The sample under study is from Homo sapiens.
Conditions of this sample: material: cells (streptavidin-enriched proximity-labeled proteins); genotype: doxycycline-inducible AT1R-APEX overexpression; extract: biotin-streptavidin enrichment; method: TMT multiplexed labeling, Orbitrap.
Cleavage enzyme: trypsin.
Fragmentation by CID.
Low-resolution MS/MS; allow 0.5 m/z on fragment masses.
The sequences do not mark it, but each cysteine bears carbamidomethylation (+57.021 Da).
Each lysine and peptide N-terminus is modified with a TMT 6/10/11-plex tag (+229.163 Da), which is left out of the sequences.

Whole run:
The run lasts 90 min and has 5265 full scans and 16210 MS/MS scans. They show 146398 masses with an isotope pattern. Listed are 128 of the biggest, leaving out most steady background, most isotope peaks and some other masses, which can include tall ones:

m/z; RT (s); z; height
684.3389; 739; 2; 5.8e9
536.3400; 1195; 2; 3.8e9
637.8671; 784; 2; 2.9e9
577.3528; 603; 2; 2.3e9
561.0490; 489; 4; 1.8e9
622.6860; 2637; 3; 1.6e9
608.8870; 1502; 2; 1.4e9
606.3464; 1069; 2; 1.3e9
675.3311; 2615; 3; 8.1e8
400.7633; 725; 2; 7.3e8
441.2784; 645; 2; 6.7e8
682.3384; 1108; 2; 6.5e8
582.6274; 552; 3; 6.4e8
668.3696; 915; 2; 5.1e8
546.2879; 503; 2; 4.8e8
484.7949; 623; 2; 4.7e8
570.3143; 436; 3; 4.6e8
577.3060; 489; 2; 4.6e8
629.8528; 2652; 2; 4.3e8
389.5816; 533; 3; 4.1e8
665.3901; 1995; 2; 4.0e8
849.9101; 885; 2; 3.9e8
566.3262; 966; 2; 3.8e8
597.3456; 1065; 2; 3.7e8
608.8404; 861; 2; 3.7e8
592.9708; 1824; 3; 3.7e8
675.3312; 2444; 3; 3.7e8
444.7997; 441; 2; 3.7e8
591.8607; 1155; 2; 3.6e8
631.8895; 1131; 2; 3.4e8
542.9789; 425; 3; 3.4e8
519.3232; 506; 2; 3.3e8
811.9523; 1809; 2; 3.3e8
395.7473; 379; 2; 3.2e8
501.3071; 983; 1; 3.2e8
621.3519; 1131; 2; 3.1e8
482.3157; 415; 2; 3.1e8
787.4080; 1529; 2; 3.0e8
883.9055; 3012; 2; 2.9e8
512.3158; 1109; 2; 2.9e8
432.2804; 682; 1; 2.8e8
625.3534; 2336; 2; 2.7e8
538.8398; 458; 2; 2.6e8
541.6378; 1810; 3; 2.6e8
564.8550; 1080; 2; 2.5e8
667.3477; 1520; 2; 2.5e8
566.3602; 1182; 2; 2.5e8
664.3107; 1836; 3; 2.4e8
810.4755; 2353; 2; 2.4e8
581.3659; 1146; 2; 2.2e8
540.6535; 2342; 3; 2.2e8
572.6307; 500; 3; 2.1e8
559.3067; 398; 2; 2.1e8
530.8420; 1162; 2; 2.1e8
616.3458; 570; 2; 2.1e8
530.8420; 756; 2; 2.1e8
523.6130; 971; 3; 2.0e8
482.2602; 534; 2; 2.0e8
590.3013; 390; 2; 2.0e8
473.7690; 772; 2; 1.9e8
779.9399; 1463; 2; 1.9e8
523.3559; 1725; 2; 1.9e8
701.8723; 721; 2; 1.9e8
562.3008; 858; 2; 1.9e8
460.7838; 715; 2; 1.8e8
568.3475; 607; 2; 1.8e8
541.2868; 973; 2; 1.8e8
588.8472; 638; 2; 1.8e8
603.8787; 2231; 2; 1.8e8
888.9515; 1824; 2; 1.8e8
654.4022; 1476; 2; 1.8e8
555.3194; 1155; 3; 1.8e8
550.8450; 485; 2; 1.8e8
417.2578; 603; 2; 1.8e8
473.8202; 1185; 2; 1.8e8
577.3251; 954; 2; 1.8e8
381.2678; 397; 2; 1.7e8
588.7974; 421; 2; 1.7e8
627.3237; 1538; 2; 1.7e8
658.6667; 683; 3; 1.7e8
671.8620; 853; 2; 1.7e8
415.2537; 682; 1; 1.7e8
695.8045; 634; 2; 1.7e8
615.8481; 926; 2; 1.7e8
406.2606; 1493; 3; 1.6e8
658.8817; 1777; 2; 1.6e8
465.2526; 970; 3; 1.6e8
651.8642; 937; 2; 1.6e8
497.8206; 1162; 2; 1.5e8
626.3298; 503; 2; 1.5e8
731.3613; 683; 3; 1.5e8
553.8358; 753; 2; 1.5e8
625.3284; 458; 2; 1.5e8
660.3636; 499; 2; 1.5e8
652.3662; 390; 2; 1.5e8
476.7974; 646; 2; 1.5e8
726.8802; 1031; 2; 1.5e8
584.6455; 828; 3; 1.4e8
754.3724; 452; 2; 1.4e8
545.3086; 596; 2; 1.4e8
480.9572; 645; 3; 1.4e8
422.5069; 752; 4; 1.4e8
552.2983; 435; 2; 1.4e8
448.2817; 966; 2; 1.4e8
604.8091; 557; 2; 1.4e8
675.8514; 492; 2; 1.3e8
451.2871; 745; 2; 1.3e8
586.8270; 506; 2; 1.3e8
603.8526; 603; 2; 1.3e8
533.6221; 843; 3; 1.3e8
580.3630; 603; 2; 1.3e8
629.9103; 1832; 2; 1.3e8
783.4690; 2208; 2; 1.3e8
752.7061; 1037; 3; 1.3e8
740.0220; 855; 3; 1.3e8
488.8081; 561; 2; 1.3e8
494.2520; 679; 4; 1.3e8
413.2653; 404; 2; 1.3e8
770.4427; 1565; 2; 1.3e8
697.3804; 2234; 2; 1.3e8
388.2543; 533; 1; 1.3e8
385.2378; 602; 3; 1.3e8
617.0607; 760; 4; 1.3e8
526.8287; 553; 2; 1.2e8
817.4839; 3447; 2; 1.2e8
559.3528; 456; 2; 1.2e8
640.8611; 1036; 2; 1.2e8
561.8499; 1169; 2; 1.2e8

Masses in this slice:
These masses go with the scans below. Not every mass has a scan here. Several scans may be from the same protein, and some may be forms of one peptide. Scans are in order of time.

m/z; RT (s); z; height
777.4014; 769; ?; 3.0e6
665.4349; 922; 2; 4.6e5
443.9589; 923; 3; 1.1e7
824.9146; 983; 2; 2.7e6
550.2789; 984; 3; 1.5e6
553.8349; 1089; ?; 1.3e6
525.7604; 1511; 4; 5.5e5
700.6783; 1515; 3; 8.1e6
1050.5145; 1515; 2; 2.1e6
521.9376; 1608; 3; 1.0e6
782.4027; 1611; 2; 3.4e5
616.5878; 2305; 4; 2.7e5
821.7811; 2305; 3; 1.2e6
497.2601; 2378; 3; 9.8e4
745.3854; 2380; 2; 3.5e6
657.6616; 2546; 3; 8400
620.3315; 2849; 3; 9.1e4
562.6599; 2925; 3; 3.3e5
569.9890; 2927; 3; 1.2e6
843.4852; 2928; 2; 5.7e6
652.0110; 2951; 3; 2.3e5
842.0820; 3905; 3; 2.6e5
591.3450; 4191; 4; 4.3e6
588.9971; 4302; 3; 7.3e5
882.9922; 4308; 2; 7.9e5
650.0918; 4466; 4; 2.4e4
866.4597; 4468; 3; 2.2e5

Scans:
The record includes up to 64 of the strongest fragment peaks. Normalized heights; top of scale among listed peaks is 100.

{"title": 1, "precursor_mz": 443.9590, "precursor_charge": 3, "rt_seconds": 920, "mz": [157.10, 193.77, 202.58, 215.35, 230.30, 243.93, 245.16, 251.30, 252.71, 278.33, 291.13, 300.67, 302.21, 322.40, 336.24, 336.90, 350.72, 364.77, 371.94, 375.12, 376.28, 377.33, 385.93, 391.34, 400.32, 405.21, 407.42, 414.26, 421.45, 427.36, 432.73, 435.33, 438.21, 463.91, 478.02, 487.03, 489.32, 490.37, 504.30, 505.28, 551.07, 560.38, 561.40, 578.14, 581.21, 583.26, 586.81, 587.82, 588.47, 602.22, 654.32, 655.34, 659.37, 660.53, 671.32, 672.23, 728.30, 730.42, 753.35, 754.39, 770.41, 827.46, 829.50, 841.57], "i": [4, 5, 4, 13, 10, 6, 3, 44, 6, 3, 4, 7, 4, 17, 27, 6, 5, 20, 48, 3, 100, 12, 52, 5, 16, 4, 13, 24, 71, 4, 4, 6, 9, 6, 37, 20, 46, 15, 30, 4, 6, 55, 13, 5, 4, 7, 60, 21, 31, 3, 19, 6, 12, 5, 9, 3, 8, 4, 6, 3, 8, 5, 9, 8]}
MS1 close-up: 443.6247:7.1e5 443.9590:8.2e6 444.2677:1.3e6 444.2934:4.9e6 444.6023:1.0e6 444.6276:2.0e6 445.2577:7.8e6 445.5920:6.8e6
Suggested sequence: RDVAVAIK
Match probability: 99%
Protein: Ephrin type-A receptor 7 (EPHA7, Q15375)
Fragment annotation:
- y(1), 376.28
- b(6)++, 421.45
- y(3), 560.38
- b(5)++, 385.93
- y(2), 489.32
- b(2)++, 251.30
- b(7)++, 478.02
- b(4)++, 336.24
- b(4)-NH3, 654.32
- y(2) isotope, 490.37
- y(3) isotope, 561.40
- y(4), 659.37
- y(1) isotope, 377.33
- y(6), 829.50
- precursor-H2O+++, 438.21
- b(4), 671.32
- b(6), 841.57
- b(5), 770.41
- b(3)++, 300.67
- b(3)-NH3, 583.26
- b(4)-NH3 isotope, 655.34
- y(4) isotope, 660.53
- y(5), 730.42
- b(4) isotope, 672.23

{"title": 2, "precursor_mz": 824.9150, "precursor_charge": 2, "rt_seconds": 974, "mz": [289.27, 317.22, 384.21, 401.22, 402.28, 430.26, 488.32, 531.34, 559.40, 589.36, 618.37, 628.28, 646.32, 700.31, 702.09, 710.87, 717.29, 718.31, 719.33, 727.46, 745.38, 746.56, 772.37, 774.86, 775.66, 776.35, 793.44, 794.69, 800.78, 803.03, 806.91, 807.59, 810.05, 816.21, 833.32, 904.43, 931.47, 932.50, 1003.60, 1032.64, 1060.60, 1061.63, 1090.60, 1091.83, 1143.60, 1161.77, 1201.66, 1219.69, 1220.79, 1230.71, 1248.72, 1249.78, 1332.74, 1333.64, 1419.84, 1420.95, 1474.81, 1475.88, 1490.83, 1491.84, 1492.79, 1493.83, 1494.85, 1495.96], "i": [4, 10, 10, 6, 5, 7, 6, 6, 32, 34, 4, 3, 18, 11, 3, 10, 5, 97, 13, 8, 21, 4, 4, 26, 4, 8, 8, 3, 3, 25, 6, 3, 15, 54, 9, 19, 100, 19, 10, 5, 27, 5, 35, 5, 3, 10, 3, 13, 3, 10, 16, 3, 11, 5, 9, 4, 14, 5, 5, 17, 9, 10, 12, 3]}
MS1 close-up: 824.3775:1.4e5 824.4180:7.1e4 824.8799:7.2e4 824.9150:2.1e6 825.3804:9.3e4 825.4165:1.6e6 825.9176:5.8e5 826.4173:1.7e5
Suggested sequence: SLESVADETSPER
Match probability: 99%
Protein: Biotin--protein ligase (HLCS, P50747)
Fragment annotation:
- b(7), 931.47
- y(6), 718.31
- precursor-H2O++, 816.21
- y(10), 1090.60
- y(5), 589.36
- b(3), 559.40
- b(8), 1060.60
- b(5), 745.38
- y(8), 904.43
- b(7) isotope, 932.50
- b(4), 646.32
- b(10), 1248.72
- b(12), 1474.81
- y(6) isotope, 719.33
- y(11), 1219.69
- y(6)-H2O, 700.31
- y(12), 1332.74
- y(9), 1003.60
- b(9), 1161.77
- y(3)-NH3, 384.21
- b(10)-H2O, 1230.71
- b(1), 317.22
- y(7), 833.32
- b(5)-H2O, 727.46
- b(2), 430.26
- y(3), 401.22
- y(4), 488.32
- a(3), 531.34
- b(12) isotope, 1475.88
- b(8) isotope, 1061.63
- a(8), 1032.64
- y(12) isotope, 1333.64
- b(5) isotope, 746.56
- a(1), 289.27
- a(4), 618.37
- b(9)-H2O, 1143.60
- y(11)-H2O, 1201.66
- b(10) isotope, 1249.78
- b(4)-H2O, 628.28
- y(11) isotope, 1220.79

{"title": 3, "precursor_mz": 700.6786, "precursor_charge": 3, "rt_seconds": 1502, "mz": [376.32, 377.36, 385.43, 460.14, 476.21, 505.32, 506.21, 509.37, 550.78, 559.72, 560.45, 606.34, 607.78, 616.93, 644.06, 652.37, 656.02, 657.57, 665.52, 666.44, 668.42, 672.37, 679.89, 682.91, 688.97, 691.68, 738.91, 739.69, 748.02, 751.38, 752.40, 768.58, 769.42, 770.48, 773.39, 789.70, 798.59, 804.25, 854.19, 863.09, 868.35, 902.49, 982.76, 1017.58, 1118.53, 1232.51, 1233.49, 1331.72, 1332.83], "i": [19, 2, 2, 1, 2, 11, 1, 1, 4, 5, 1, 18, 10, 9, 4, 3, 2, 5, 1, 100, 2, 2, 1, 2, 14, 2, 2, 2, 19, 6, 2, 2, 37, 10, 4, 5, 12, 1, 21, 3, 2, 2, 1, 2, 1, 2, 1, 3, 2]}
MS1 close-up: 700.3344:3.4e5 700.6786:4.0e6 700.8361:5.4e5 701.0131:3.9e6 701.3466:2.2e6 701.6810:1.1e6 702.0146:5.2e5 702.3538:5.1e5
Suggested sequence: MDPAEEDTNVYTEK
Match probability: 99%
Protein: Syndecan-2 (SDC2, P34741)
Fragment annotation:
- b(10)++, 666.44
- y(4), 769.42
- b(13)-H2O++, 854.19
- b(11)++, 748.02
- y(1), 376.32
- y(3), 606.34
- b(12)++, 798.59
- y(2), 505.32
- b(9)-H2O++, 607.78
- y(4) isotope, 770.48
- b(9)++, 616.93
- y(4)-H2O, 751.38
- b(8)++, 559.72
- b(5), 773.39
- b(8)-H2O++, 550.78
- b(10), 1331.72
- b(13)++, 863.09
- b(6), 902.49
- b(7), 1017.58
- b(2), 476.21
- b(10) isotope, 1332.83
- b(9), 1232.51
- y(1) isotope, 377.36
- b(8), 1118.53
- b(9) isotope, 1233.49
- y(2) isotope, 506.21

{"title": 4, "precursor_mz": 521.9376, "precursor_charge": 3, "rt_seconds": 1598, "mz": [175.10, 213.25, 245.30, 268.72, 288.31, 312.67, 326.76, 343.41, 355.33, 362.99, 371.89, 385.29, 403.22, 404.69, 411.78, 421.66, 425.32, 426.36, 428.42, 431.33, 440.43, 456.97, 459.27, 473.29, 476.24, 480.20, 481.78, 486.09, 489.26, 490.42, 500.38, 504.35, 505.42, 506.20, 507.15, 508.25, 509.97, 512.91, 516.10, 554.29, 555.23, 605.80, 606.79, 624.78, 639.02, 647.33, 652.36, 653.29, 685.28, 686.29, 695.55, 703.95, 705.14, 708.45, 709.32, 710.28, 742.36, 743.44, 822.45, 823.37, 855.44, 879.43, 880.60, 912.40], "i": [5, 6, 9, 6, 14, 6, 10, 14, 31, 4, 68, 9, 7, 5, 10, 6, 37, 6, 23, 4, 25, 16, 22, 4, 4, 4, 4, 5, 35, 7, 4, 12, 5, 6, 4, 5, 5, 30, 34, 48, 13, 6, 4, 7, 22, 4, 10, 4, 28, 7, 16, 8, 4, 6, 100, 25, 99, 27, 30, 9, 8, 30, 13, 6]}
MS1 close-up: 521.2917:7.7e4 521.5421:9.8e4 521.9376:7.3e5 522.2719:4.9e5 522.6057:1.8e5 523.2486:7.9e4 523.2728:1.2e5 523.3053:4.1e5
Suggested sequence: VCYGLGMEHLR
Match probability: 99%
Protein: Receptor tyrosine-protein kinase erbB-2 (ERBB2, P04626)
Fragment annotation:
- b(4), 709.32
- y(6), 742.36
- y(6)++, 371.89
- y(4), 554.29
- y(3), 425.32
- b(2), 489.26
- precursor-H2O+++, 516.10
- b(4)++, 355.33
- b(6), 879.43
- b(5), 822.45
- y(5), 685.28
- y(6) isotope, 743.44
- b(4) isotope, 710.28
- b(6)++, 440.43
- y(7)++, 428.42
- b(9)++, 639.02
- b(10)++, 695.55
- y(8)++, 456.97
- y(2), 288.31
- y(5)++, 343.41
- y(4) isotope, 555.23
- b(6) isotope, 880.60
- b(3), 652.36
- b(3)++, 326.76
- b(5)++, 411.78
- b(2)++, 245.30
- b(5) isotope, 823.37
- y(7), 855.44
- b(2) isotope, 490.42
- y(3) isotope, 426.36
- y(8), 912.40
- y(3)++, 213.25
- y(1), 175.10
- b(3) isotope, 653.29

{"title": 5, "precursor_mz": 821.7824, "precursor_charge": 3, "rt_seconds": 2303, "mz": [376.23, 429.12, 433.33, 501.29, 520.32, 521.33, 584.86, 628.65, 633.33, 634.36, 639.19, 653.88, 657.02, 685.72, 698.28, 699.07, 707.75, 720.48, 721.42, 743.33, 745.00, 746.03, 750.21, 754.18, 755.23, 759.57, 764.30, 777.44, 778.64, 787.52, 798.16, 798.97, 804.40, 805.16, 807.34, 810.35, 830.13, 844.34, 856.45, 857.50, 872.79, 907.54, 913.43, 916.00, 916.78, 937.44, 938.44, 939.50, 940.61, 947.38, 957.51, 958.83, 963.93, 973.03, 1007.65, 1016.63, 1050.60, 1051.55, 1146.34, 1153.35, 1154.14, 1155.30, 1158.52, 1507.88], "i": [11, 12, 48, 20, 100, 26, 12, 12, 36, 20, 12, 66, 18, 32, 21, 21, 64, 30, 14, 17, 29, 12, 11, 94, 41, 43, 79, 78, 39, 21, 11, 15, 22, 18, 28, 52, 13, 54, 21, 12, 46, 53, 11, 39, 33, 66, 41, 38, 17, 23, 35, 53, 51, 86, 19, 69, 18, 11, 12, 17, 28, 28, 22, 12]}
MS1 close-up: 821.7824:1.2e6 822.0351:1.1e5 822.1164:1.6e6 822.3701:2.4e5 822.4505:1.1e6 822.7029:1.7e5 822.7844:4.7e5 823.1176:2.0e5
Suggested sequence: RDLELTPNSGTLCGSLSGK
Match probability: 99%
Protein: MAGUK p55 subfamily member 2 (MPP2, Q14168)
Fragment annotation:
- y(3), 520.32
- y(13)++, 754.18
- b(12)++, 764.30
- y(6), 777.44
- y(7), 937.44
- b(11)++, 707.75
- b(13)++, 844.34
- y(2), 433.33
- b(14)++, 872.79
- y(7) isotope, 938.44
- b(15)++, 916.00
- y(4), 633.33
- b(6), 957.51
- y(5), 720.48
- y(13)-H2O++, 745.00
- y(3) isotope, 521.33
- y(14)++, 804.40
- b(5), 856.45
- b(2), 501.29
- y(4) isotope, 634.36
- y(8), 1050.60
- b(10)++, 657.02
- b(4), 743.33
- y(5) isotope, 721.42
- b(9)++, 628.65
- b(5) isotope, 857.50
- b(8)++, 584.86
- y(1), 376.23
- y(8) isotope, 1051.55

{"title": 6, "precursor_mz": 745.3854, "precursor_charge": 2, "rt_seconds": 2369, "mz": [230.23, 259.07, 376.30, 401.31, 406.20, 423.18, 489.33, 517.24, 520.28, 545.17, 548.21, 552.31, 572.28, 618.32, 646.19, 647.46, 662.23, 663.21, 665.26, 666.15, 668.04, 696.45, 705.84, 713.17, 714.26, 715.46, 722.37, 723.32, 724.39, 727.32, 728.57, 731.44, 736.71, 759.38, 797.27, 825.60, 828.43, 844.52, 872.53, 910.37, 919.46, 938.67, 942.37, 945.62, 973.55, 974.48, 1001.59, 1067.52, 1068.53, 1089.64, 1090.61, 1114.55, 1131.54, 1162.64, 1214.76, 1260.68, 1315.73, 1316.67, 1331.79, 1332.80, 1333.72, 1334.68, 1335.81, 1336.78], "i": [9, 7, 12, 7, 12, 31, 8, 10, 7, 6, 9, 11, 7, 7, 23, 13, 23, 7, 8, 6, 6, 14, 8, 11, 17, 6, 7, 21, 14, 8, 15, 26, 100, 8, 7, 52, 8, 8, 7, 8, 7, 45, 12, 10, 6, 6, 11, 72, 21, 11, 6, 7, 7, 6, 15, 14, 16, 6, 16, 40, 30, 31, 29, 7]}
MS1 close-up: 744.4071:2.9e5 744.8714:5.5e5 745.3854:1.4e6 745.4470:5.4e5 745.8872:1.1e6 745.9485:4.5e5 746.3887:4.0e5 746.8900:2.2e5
Suggested sequence: GNFNYIEFTR
Match probability: 99%
Protein: Myosin regulatory light chain 12A (MYL12A, P19105) (or a close relative)
Fragment annotation:
- precursor-H2O++, 736.71
- b(7), 1067.52
- b(5), 825.60
- b(6), 938.67
- y(3), 423.18
- b(4), 662.23
- b(7) isotope, 1068.53
- b(9), 1315.73
- b(8), 1214.76
- y(5)-H2O, 647.46
- y(7), 942.37
- y(8), 1089.64
- y(4), 552.31
- b(3), 548.21
- y(5), 665.26
- y(6), 828.43
- b(2), 401.31
- b(4) isotope, 663.21
- a(3), 520.28
- b(9) isotope, 1316.67
- y(8) isotope, 1090.61

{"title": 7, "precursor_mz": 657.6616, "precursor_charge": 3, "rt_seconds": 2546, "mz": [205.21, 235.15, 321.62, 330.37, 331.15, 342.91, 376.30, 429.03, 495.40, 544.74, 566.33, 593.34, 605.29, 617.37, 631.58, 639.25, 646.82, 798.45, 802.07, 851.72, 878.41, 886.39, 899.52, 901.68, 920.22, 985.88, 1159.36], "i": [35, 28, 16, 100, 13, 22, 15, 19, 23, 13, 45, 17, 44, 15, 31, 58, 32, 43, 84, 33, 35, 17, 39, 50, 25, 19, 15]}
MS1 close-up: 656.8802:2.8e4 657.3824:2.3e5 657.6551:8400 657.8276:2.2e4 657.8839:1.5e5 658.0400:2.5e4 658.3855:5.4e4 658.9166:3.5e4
Suggested sequence: unknown

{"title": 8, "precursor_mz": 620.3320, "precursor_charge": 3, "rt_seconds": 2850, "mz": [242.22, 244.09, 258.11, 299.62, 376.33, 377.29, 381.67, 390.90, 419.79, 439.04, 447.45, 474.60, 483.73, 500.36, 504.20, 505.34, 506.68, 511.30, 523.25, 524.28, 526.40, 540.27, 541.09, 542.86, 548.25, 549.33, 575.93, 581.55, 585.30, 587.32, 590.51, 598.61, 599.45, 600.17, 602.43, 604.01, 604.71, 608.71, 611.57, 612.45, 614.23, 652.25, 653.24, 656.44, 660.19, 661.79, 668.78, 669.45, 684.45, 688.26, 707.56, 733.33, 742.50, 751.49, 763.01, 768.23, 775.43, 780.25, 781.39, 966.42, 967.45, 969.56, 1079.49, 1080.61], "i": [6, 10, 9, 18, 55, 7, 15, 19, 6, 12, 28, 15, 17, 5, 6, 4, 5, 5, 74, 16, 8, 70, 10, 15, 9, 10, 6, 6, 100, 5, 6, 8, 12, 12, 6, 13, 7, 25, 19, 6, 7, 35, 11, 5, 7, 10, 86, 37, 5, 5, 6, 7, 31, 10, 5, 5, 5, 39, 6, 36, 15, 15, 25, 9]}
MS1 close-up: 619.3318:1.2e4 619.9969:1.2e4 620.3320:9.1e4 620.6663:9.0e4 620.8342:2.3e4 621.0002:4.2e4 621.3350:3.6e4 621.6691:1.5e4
Suggested sequence: MFDQSQIQEFK
Match probability: 99%
Protein: Myosin regulatory light chain 12A (MYL12A, P19105) (or a close relative)
Fragment annotation:
- b(9)++, 668.78
- y(2), 523.25
- b(7)++, 540.27
- y(1), 376.33
- y(4), 780.25
- b(6), 966.42
- y(3), 652.25
- b(10)++, 742.50
- y(5)++, 447.45
- b(7), 1079.49
- y(4)++, 390.90
- b(6)++, 483.73
- y(2) isotope, 524.28
- b(6) isotope, 967.45
- b(6)-H2O++, 474.60
- y(3) isotope, 653.24
- b(4), 751.49
- b(7) isotope, 1080.61
- y(1) isotope, 377.29
- b(5)++, 419.79
- y(4) isotope, 781.39
- y(6)++, 511.30

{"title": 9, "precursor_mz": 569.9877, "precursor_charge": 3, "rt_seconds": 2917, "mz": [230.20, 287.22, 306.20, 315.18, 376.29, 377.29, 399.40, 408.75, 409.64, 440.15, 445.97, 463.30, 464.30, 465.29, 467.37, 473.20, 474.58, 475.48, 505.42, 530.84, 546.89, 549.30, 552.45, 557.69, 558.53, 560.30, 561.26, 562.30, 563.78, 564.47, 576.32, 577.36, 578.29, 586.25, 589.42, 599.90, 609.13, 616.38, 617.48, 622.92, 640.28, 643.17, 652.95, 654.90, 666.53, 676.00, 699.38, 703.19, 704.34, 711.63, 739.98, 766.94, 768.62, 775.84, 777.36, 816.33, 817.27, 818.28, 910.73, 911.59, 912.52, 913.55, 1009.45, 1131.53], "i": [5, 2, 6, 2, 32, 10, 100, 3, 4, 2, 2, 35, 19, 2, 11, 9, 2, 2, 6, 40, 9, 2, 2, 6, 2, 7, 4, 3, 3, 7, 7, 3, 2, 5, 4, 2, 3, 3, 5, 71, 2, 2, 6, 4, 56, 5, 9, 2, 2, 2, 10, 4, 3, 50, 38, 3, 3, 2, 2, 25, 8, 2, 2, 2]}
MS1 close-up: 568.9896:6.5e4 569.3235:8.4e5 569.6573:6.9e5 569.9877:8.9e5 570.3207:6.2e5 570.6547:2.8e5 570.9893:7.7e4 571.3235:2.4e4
Suggested sequence: GIWIPDGENVK plus a sodium ion in place of a proton (+21.982 Da), site not determined
Match probability: 90%
Protein: Receptor tyrosine-protein kinase erbB-2 (ERBB2, P04626)
Fragment annotation:
- y(5)++, 399.40
- b(10)++, 666.53
- y(1), 376.29
- b(6), 911.59
- y(1) isotope, 377.29
- b(4), 699.38
- b(8)++, 560.30
- y(7)++, 505.42
- b(9)++, 617.48
- b(3), 586.25
- y(3), 589.42
- y(9)++, 654.90
- y(7), 1009.45
- b(1), 287.22

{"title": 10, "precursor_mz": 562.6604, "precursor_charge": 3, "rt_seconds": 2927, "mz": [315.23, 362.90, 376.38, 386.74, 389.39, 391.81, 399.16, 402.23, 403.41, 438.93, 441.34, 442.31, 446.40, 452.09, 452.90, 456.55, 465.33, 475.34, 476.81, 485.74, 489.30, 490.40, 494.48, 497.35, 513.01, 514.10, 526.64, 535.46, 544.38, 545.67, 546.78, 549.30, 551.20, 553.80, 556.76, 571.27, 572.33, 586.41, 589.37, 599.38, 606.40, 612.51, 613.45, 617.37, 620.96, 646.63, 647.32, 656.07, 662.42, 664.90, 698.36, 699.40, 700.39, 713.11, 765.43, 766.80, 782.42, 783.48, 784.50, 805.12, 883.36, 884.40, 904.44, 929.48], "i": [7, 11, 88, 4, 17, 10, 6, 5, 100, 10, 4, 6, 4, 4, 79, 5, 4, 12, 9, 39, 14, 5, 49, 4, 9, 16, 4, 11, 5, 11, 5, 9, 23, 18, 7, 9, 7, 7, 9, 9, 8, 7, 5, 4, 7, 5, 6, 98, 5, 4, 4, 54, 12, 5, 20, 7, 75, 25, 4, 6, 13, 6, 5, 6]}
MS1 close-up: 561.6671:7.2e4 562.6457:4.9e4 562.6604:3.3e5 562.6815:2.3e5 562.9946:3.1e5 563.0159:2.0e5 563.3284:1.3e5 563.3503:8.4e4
Relative to scan 9, this peptide measures about 21.98 Da lighter. Recurring here: that scan's b(3), b(4), y(1) and y(3). Moved by the same mass, divided by the ion's charge: scan 9's b(8)++ to 549.30, b(9)++ to 606.40, y(7)++ to 494.48.
Suggested sequence: GIWIPDGENVK
Match probability: 98%
Protein: Receptor tyrosine-protein kinase erbB-2 (ERBB2, P04626)
Fragment annotation:
- b(10)++, 656.07
- y(1), 376.38
- b(4), 699.40
- y(7)++, 494.48
- y(8)++, 551.20
- y(2), 475.34
- b(8)++, 549.30
- y(3), 589.37
- b(9)++, 606.40
- b(3), 586.41

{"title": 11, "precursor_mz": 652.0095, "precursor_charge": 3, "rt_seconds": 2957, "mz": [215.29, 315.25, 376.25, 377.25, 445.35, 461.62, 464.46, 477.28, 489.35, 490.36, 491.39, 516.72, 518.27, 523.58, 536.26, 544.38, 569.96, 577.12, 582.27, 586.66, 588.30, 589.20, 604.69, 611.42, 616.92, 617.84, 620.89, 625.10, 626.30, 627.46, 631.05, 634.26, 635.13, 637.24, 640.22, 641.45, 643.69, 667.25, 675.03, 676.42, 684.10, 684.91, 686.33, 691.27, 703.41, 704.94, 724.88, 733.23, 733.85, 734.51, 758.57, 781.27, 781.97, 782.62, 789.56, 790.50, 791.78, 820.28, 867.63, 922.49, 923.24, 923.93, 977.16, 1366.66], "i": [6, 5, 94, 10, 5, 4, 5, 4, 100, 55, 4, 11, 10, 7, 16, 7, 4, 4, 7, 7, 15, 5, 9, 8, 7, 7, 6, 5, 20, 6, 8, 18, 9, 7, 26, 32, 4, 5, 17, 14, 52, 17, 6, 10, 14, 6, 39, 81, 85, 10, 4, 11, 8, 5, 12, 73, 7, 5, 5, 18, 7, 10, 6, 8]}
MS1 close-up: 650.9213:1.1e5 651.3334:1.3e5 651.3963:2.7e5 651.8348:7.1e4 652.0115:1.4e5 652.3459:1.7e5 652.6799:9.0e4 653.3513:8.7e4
Suggested sequence: PYWDMSNQDVIK
Match probability: 99%
Protein: Ephrin type-A receptor 7 (EPHA7, Q15375) (or a close relative)
Fragment annotation:
- y(2), 489.35
- y(1), 376.25
- b(10)++ or y(10)++, 733.23
- b(9)++, 684.10
- y(9)++, 640.22
- b(8)++, 626.30
- b(5), 922.49
- b(9)-H2O++, 675.03
- y(3), 588.30
- b(3), 676.42
- y(4), 703.41
- y(7)++, 516.72
- b(11)-H2O++ or b(11)-NH3++, 781.27
- y(1) isotope, 377.25
- b(9), 1366.66
- y(8)++, 582.27
- y(4)-NH3, 686.33
- y(3) isotope, 589.20

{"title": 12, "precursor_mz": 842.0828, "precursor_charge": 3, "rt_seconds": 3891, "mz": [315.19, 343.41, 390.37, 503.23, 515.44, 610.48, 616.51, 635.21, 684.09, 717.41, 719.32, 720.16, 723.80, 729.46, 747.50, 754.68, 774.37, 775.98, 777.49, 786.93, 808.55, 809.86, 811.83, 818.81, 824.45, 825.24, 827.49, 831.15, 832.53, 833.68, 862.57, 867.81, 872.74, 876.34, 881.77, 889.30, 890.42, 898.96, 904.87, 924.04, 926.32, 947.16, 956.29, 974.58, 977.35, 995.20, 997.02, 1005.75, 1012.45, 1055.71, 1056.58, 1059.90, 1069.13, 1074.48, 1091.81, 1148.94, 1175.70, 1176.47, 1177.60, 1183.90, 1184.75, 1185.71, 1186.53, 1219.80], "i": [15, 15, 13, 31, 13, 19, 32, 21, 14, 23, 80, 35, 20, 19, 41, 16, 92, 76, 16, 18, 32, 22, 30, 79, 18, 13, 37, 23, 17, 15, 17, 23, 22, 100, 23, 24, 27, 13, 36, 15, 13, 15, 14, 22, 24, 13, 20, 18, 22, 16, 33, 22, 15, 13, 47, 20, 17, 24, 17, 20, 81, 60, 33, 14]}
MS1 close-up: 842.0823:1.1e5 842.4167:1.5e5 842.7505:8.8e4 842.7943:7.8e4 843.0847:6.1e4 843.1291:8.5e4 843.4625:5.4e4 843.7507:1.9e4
Suggested sequence: no peptide assigned

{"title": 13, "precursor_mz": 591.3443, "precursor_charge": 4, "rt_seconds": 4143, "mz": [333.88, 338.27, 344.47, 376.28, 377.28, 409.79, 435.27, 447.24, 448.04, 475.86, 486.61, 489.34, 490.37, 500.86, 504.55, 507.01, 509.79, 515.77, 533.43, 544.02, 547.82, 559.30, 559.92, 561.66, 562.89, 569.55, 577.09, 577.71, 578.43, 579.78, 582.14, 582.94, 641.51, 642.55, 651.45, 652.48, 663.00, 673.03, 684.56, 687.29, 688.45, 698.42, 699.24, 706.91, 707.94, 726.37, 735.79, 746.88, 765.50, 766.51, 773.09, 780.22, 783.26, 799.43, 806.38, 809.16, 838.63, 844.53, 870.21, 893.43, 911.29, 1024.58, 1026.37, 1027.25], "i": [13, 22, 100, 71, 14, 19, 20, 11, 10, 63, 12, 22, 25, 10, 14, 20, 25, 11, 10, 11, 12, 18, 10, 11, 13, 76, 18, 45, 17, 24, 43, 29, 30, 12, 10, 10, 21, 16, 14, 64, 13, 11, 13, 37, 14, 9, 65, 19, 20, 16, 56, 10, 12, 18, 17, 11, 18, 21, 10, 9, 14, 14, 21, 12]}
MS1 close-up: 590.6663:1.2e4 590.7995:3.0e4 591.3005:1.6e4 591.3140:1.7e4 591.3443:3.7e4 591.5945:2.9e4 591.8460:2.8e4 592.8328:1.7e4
Suggested sequence: IILPVQGPEPAAEMPDVK
Match probability: 90%
Protein: A-kinase anchor protein 13 (AKAP13, Q12802)
Fragment annotation:
- y(4)++, 344.47
- b(3), 569.55
- y(1), 376.28
- y(12)++, 735.79
- y(4), 687.29
- b(13)++, 773.09
- y(11)++, 706.91
- b(5), 765.50
- b(14)++, 838.63
- y(13)++, 799.43
- b(11)++, 673.03
- y(1) isotope, 377.28
- y(4) isotope, 688.45

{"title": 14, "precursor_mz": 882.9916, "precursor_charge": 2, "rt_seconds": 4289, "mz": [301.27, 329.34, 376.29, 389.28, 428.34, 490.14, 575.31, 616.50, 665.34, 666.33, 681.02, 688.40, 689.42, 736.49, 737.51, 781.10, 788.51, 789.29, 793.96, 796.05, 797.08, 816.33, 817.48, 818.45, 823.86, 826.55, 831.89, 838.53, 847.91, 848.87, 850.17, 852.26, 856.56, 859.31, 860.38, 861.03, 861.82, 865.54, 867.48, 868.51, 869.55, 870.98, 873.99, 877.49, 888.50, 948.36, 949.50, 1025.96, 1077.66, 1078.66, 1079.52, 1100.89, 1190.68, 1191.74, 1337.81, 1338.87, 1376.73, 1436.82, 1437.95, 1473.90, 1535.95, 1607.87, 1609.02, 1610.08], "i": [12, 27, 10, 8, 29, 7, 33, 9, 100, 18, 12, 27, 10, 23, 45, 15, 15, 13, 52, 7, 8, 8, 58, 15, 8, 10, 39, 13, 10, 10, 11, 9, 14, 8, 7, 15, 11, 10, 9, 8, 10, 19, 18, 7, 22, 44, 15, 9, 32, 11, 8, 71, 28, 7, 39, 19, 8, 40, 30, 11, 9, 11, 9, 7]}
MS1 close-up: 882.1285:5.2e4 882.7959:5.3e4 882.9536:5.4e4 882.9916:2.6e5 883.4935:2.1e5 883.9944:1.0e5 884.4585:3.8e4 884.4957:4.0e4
Suggested sequence: VVFIEAPDFETLR
Match probability: 99%
Protein: MAGUK p55 subfamily member 2 (MPP2, Q14168)
Fragment annotation:
- y(5), 665.34
- b(8), 1100.89
- b(5), 817.48
- y(8), 948.36
- y(12), 1436.82
- y(11), 1337.81
- b(3), 575.31
- y(9), 1077.66
- y(12) isotope, 1437.95
- b(2), 428.34
- y(10), 1190.68
- b(1), 329.34
- b(4), 688.40
- b(6), 888.50
- y(11) isotope, 1338.87
- precursor-H2O++, 873.99
- y(5) isotope, 666.33
- b(5) isotope, 818.45
- y(8) isotope, 949.50
- a(1), 301.27
- y(9) isotope, 1078.66
- b(4) isotope, 689.42
- b(10), 1376.73
- y(3), 389.28
- y(10) isotope, 1191.74
- y(7), 877.49

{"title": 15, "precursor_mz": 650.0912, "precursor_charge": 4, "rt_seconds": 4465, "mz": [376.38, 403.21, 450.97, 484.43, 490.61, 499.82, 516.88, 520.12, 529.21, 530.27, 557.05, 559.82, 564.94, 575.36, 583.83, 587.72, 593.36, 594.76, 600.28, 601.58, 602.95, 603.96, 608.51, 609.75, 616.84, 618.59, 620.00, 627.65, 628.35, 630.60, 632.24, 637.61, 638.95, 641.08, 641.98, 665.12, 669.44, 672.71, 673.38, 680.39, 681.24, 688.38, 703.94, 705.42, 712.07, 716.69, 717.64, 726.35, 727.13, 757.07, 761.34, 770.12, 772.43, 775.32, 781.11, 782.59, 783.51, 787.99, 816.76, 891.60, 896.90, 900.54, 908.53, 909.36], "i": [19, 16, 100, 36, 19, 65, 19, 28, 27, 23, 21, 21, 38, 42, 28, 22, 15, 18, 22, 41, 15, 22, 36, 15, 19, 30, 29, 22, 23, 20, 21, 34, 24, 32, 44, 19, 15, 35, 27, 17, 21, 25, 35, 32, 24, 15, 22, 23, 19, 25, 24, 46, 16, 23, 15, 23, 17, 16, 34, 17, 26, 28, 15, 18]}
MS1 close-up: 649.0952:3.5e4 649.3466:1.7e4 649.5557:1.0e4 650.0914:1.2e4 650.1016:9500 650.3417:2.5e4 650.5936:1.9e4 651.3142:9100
Suggested sequence: FVVIQNEDLGPASPLDSTFYR
Match probability: 99%
Protein: Receptor tyrosine-protein kinase erbB-2 (ERBB2, P04626)
Fragment annotation:
- y(8)++, 499.82
- y(14)++, 770.12
- b(3), 575.36
- b(10)++, 672.71
- y(5), 673.38
- b(12)++, 757.07
- b(4), 688.38
- y(11)++, 627.65
- y(16)++, 891.60

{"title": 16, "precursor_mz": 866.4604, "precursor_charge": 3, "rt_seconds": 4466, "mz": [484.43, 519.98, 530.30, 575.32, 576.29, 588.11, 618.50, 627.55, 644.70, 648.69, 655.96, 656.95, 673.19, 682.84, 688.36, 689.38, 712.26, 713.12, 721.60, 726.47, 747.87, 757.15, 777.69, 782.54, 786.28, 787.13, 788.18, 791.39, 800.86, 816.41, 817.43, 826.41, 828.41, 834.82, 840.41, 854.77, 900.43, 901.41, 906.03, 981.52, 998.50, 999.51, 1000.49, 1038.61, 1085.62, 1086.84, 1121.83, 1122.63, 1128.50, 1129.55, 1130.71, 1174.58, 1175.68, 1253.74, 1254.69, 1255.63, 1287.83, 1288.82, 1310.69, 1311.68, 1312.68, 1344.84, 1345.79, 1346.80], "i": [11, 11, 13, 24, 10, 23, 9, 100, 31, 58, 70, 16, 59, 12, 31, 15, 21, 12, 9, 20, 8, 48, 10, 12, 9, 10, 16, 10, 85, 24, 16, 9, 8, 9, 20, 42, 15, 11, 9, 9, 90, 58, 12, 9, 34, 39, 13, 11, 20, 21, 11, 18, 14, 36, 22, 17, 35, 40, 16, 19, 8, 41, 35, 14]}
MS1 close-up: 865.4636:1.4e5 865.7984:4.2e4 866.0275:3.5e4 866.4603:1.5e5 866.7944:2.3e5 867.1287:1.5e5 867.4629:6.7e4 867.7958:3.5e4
Same neutral mass as scan 15, at another charge and at about the same time. Shared peaks include scan 15's b(3), b(4), b(12)++ and y(11)++.
Suggested sequence: FVVIQNEDLGPASPLDSTFYR
Match probability: 90%
Protein: Receptor tyrosine-protein kinase erbB-2 (ERBB2, P04626)
Fragment annotation:
- y(11)++, 627.55
- y(8), 998.50
- b(13)++, 800.86
- y(12)++, 655.96
- y(5) or b(10)++, 673.19
- y(8) isotope, 999.51
- b(12)++, 757.15
- b(10), 1344.84
- y(11), 1253.74
- b(10) isotope, 1345.79
- b(9), 1287.83
- y(9), 1085.62
- b(4), 688.36
- b(3), 575.32
- b(5), 816.41
- y(11) isotope, 1254.69
- y(13)++ or b(11)-H2O++, 712.26
- b(8), 1174.58
- y(6), 788.18
- y(12), 1310.69
- b(5) isotope, 817.43
- b(4) isotope, 689.38
- b(8) isotope, 1175.68
- b(19)-H2O++, 1121.83
- b(3) isotope, 576.29
- y(15)++, 834.82
- y(8)-NH3, 981.52
- b(11)++, 721.60

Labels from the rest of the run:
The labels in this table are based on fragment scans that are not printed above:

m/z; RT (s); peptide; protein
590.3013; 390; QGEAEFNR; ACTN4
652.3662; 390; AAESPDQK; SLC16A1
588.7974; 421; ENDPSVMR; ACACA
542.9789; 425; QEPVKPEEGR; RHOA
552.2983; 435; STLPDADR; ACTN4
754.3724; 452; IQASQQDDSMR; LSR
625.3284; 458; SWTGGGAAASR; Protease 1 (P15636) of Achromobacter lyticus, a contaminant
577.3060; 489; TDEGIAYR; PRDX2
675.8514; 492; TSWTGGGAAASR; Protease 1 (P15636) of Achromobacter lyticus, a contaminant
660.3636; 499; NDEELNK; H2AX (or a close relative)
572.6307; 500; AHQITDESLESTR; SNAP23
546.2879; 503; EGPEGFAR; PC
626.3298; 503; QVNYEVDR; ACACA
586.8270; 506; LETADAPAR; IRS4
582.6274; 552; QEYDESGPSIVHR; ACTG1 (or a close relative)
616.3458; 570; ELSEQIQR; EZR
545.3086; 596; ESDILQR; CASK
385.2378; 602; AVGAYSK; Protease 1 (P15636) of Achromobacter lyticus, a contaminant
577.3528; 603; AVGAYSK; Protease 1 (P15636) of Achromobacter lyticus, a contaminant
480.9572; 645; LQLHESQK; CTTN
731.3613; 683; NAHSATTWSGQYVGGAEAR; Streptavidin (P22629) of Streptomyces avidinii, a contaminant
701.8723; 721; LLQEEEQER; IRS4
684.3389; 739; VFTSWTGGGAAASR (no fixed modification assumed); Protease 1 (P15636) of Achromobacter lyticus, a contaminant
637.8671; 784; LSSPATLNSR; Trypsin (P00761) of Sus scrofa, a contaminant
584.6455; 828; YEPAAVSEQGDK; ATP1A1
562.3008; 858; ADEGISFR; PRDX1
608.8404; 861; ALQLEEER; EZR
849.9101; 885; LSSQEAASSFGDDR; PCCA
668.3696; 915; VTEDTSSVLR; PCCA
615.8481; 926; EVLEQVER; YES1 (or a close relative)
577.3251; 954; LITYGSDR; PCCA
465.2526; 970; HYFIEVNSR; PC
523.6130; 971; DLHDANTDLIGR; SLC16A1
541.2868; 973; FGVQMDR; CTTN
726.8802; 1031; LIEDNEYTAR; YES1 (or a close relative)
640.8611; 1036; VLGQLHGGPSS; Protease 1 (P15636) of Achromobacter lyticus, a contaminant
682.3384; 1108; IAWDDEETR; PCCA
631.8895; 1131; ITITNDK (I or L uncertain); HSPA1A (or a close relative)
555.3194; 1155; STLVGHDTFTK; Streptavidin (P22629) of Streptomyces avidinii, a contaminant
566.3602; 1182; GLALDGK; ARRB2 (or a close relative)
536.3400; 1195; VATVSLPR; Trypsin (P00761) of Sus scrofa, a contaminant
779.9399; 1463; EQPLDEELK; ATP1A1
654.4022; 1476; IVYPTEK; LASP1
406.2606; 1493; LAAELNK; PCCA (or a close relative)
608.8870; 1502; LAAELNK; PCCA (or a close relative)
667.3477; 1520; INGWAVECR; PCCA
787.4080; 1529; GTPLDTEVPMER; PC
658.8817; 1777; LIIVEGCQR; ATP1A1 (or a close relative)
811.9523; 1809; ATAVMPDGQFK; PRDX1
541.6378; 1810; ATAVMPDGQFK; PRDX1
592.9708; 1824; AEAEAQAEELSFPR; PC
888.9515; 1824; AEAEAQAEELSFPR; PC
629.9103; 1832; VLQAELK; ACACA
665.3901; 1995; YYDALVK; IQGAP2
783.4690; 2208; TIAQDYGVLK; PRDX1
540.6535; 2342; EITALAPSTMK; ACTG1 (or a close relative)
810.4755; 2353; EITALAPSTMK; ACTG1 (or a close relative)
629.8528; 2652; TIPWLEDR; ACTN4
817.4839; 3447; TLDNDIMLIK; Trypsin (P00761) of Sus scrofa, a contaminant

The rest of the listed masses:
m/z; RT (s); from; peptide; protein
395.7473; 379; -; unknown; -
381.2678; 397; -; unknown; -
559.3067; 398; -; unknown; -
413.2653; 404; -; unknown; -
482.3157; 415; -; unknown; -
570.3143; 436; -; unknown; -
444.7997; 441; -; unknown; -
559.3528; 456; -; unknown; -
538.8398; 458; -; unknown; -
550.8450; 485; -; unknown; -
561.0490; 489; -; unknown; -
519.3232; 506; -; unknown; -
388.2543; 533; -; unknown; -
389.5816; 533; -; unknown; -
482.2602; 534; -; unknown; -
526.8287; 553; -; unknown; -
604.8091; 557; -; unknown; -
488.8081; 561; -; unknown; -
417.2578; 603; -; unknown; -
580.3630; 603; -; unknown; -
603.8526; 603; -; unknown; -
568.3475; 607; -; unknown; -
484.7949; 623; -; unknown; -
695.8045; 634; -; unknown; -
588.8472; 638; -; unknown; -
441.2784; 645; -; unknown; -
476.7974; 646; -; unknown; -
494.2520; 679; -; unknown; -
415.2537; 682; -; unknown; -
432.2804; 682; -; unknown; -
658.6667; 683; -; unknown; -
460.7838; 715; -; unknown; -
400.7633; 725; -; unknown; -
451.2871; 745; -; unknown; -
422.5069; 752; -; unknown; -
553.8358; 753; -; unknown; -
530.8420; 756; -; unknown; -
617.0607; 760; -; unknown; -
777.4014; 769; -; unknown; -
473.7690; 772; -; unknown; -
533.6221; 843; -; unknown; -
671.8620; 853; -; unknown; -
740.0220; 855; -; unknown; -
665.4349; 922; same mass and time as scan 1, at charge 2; RDVAVAIK; EPHA7
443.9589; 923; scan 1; RDVAVAIK; EPHA7
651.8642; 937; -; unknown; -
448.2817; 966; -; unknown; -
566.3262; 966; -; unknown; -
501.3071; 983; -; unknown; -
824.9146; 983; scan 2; SLESVADETSPER; HLCS
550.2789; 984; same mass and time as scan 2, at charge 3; SLESVADETSPER; HLCS
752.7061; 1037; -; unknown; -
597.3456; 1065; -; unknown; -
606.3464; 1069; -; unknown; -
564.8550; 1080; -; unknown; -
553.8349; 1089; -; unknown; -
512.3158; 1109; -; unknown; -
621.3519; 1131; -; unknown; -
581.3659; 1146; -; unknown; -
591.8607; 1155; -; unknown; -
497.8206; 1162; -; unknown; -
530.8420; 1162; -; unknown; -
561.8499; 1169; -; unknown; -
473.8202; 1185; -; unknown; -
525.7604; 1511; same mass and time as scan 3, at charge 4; MDPAEEDTNVYTEK; SDC2
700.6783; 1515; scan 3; MDPAEEDTNVYTEK; SDC2
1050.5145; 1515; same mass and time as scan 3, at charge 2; MDPAEEDTNVYTEK; SDC2
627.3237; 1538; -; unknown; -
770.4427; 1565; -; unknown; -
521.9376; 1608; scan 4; VCYGLGMEHLR; ERBB2
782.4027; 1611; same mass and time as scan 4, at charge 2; VCYGLGMEHLR; ERBB2
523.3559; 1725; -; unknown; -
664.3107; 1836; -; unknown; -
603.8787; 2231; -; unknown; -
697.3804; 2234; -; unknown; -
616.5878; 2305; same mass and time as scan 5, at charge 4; RDLELTPNSGTLCGSLSGK; MPP2
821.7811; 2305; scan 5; RDLELTPNSGTLCGSLSGK; MPP2
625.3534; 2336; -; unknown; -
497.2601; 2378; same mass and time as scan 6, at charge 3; GNFNYIEFTR; MYL12A (or a close relative)
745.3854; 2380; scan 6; GNFNYIEFTR; MYL12A (or a close relative)
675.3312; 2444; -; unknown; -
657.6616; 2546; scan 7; unknown; -
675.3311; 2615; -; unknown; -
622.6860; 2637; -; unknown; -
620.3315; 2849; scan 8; MFDQSQIQEFK; MYL12A (or a close relative)
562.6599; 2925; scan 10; GIWIPDGENVK; ERBB2
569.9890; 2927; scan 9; GIWIPDGENVK and a sodium ion in place of a proton (+21.982 Da), position not fixed by the fragments; ERBB2
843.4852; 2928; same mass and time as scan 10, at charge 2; GIWIPDGENVK; ERBB2
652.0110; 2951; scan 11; PYWDMSNQDVIK; EPHA7 (or a close relative)
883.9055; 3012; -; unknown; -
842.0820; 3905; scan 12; unknown; -
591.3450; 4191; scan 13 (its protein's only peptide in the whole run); IILPVQGPEPAAEMPDVK; AKAP13 (rests on one peptide)
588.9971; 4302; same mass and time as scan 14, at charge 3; VVFIEAPDFETLR; MPP2
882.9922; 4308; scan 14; VVFIEAPDFETLR; MPP2
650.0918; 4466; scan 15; FVVIQNEDLGPASPLDSTFYR; ERBB2
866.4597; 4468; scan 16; FVVIQNEDLGPASPLDSTFYR; ERBB2

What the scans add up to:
- Scans 1 and 11: 2 peptides of Ephrin type-A receptor 7 (EPHA7, Q15375). These scans cover residues 658-665 and 836-847 of its 998 residues. 1 of the peptides could also come from a close relative.
- Scans 4, 9, 10, 15 and 16: 3 peptides of Receptor tyrosine-protein kinase erbB-2 (ERBB2, P04626). These scans cover residues 341-351, 737-747 and 986-1006 of its 1255 residues.
- Scans 5 and 14: 2 peptides of MAGUK p55 subfamily member 2 (MPP2, Q14168). These scans cover residues 322-340 and 489-501 of its 576 residues.
- Scans 6 and 8: 2 peptides of Myosin regulatory light chain 12A (MYL12A, P19105). These scans cover residues 24-34 and 151-160 of its 171 residues. Each could also come from a close relative.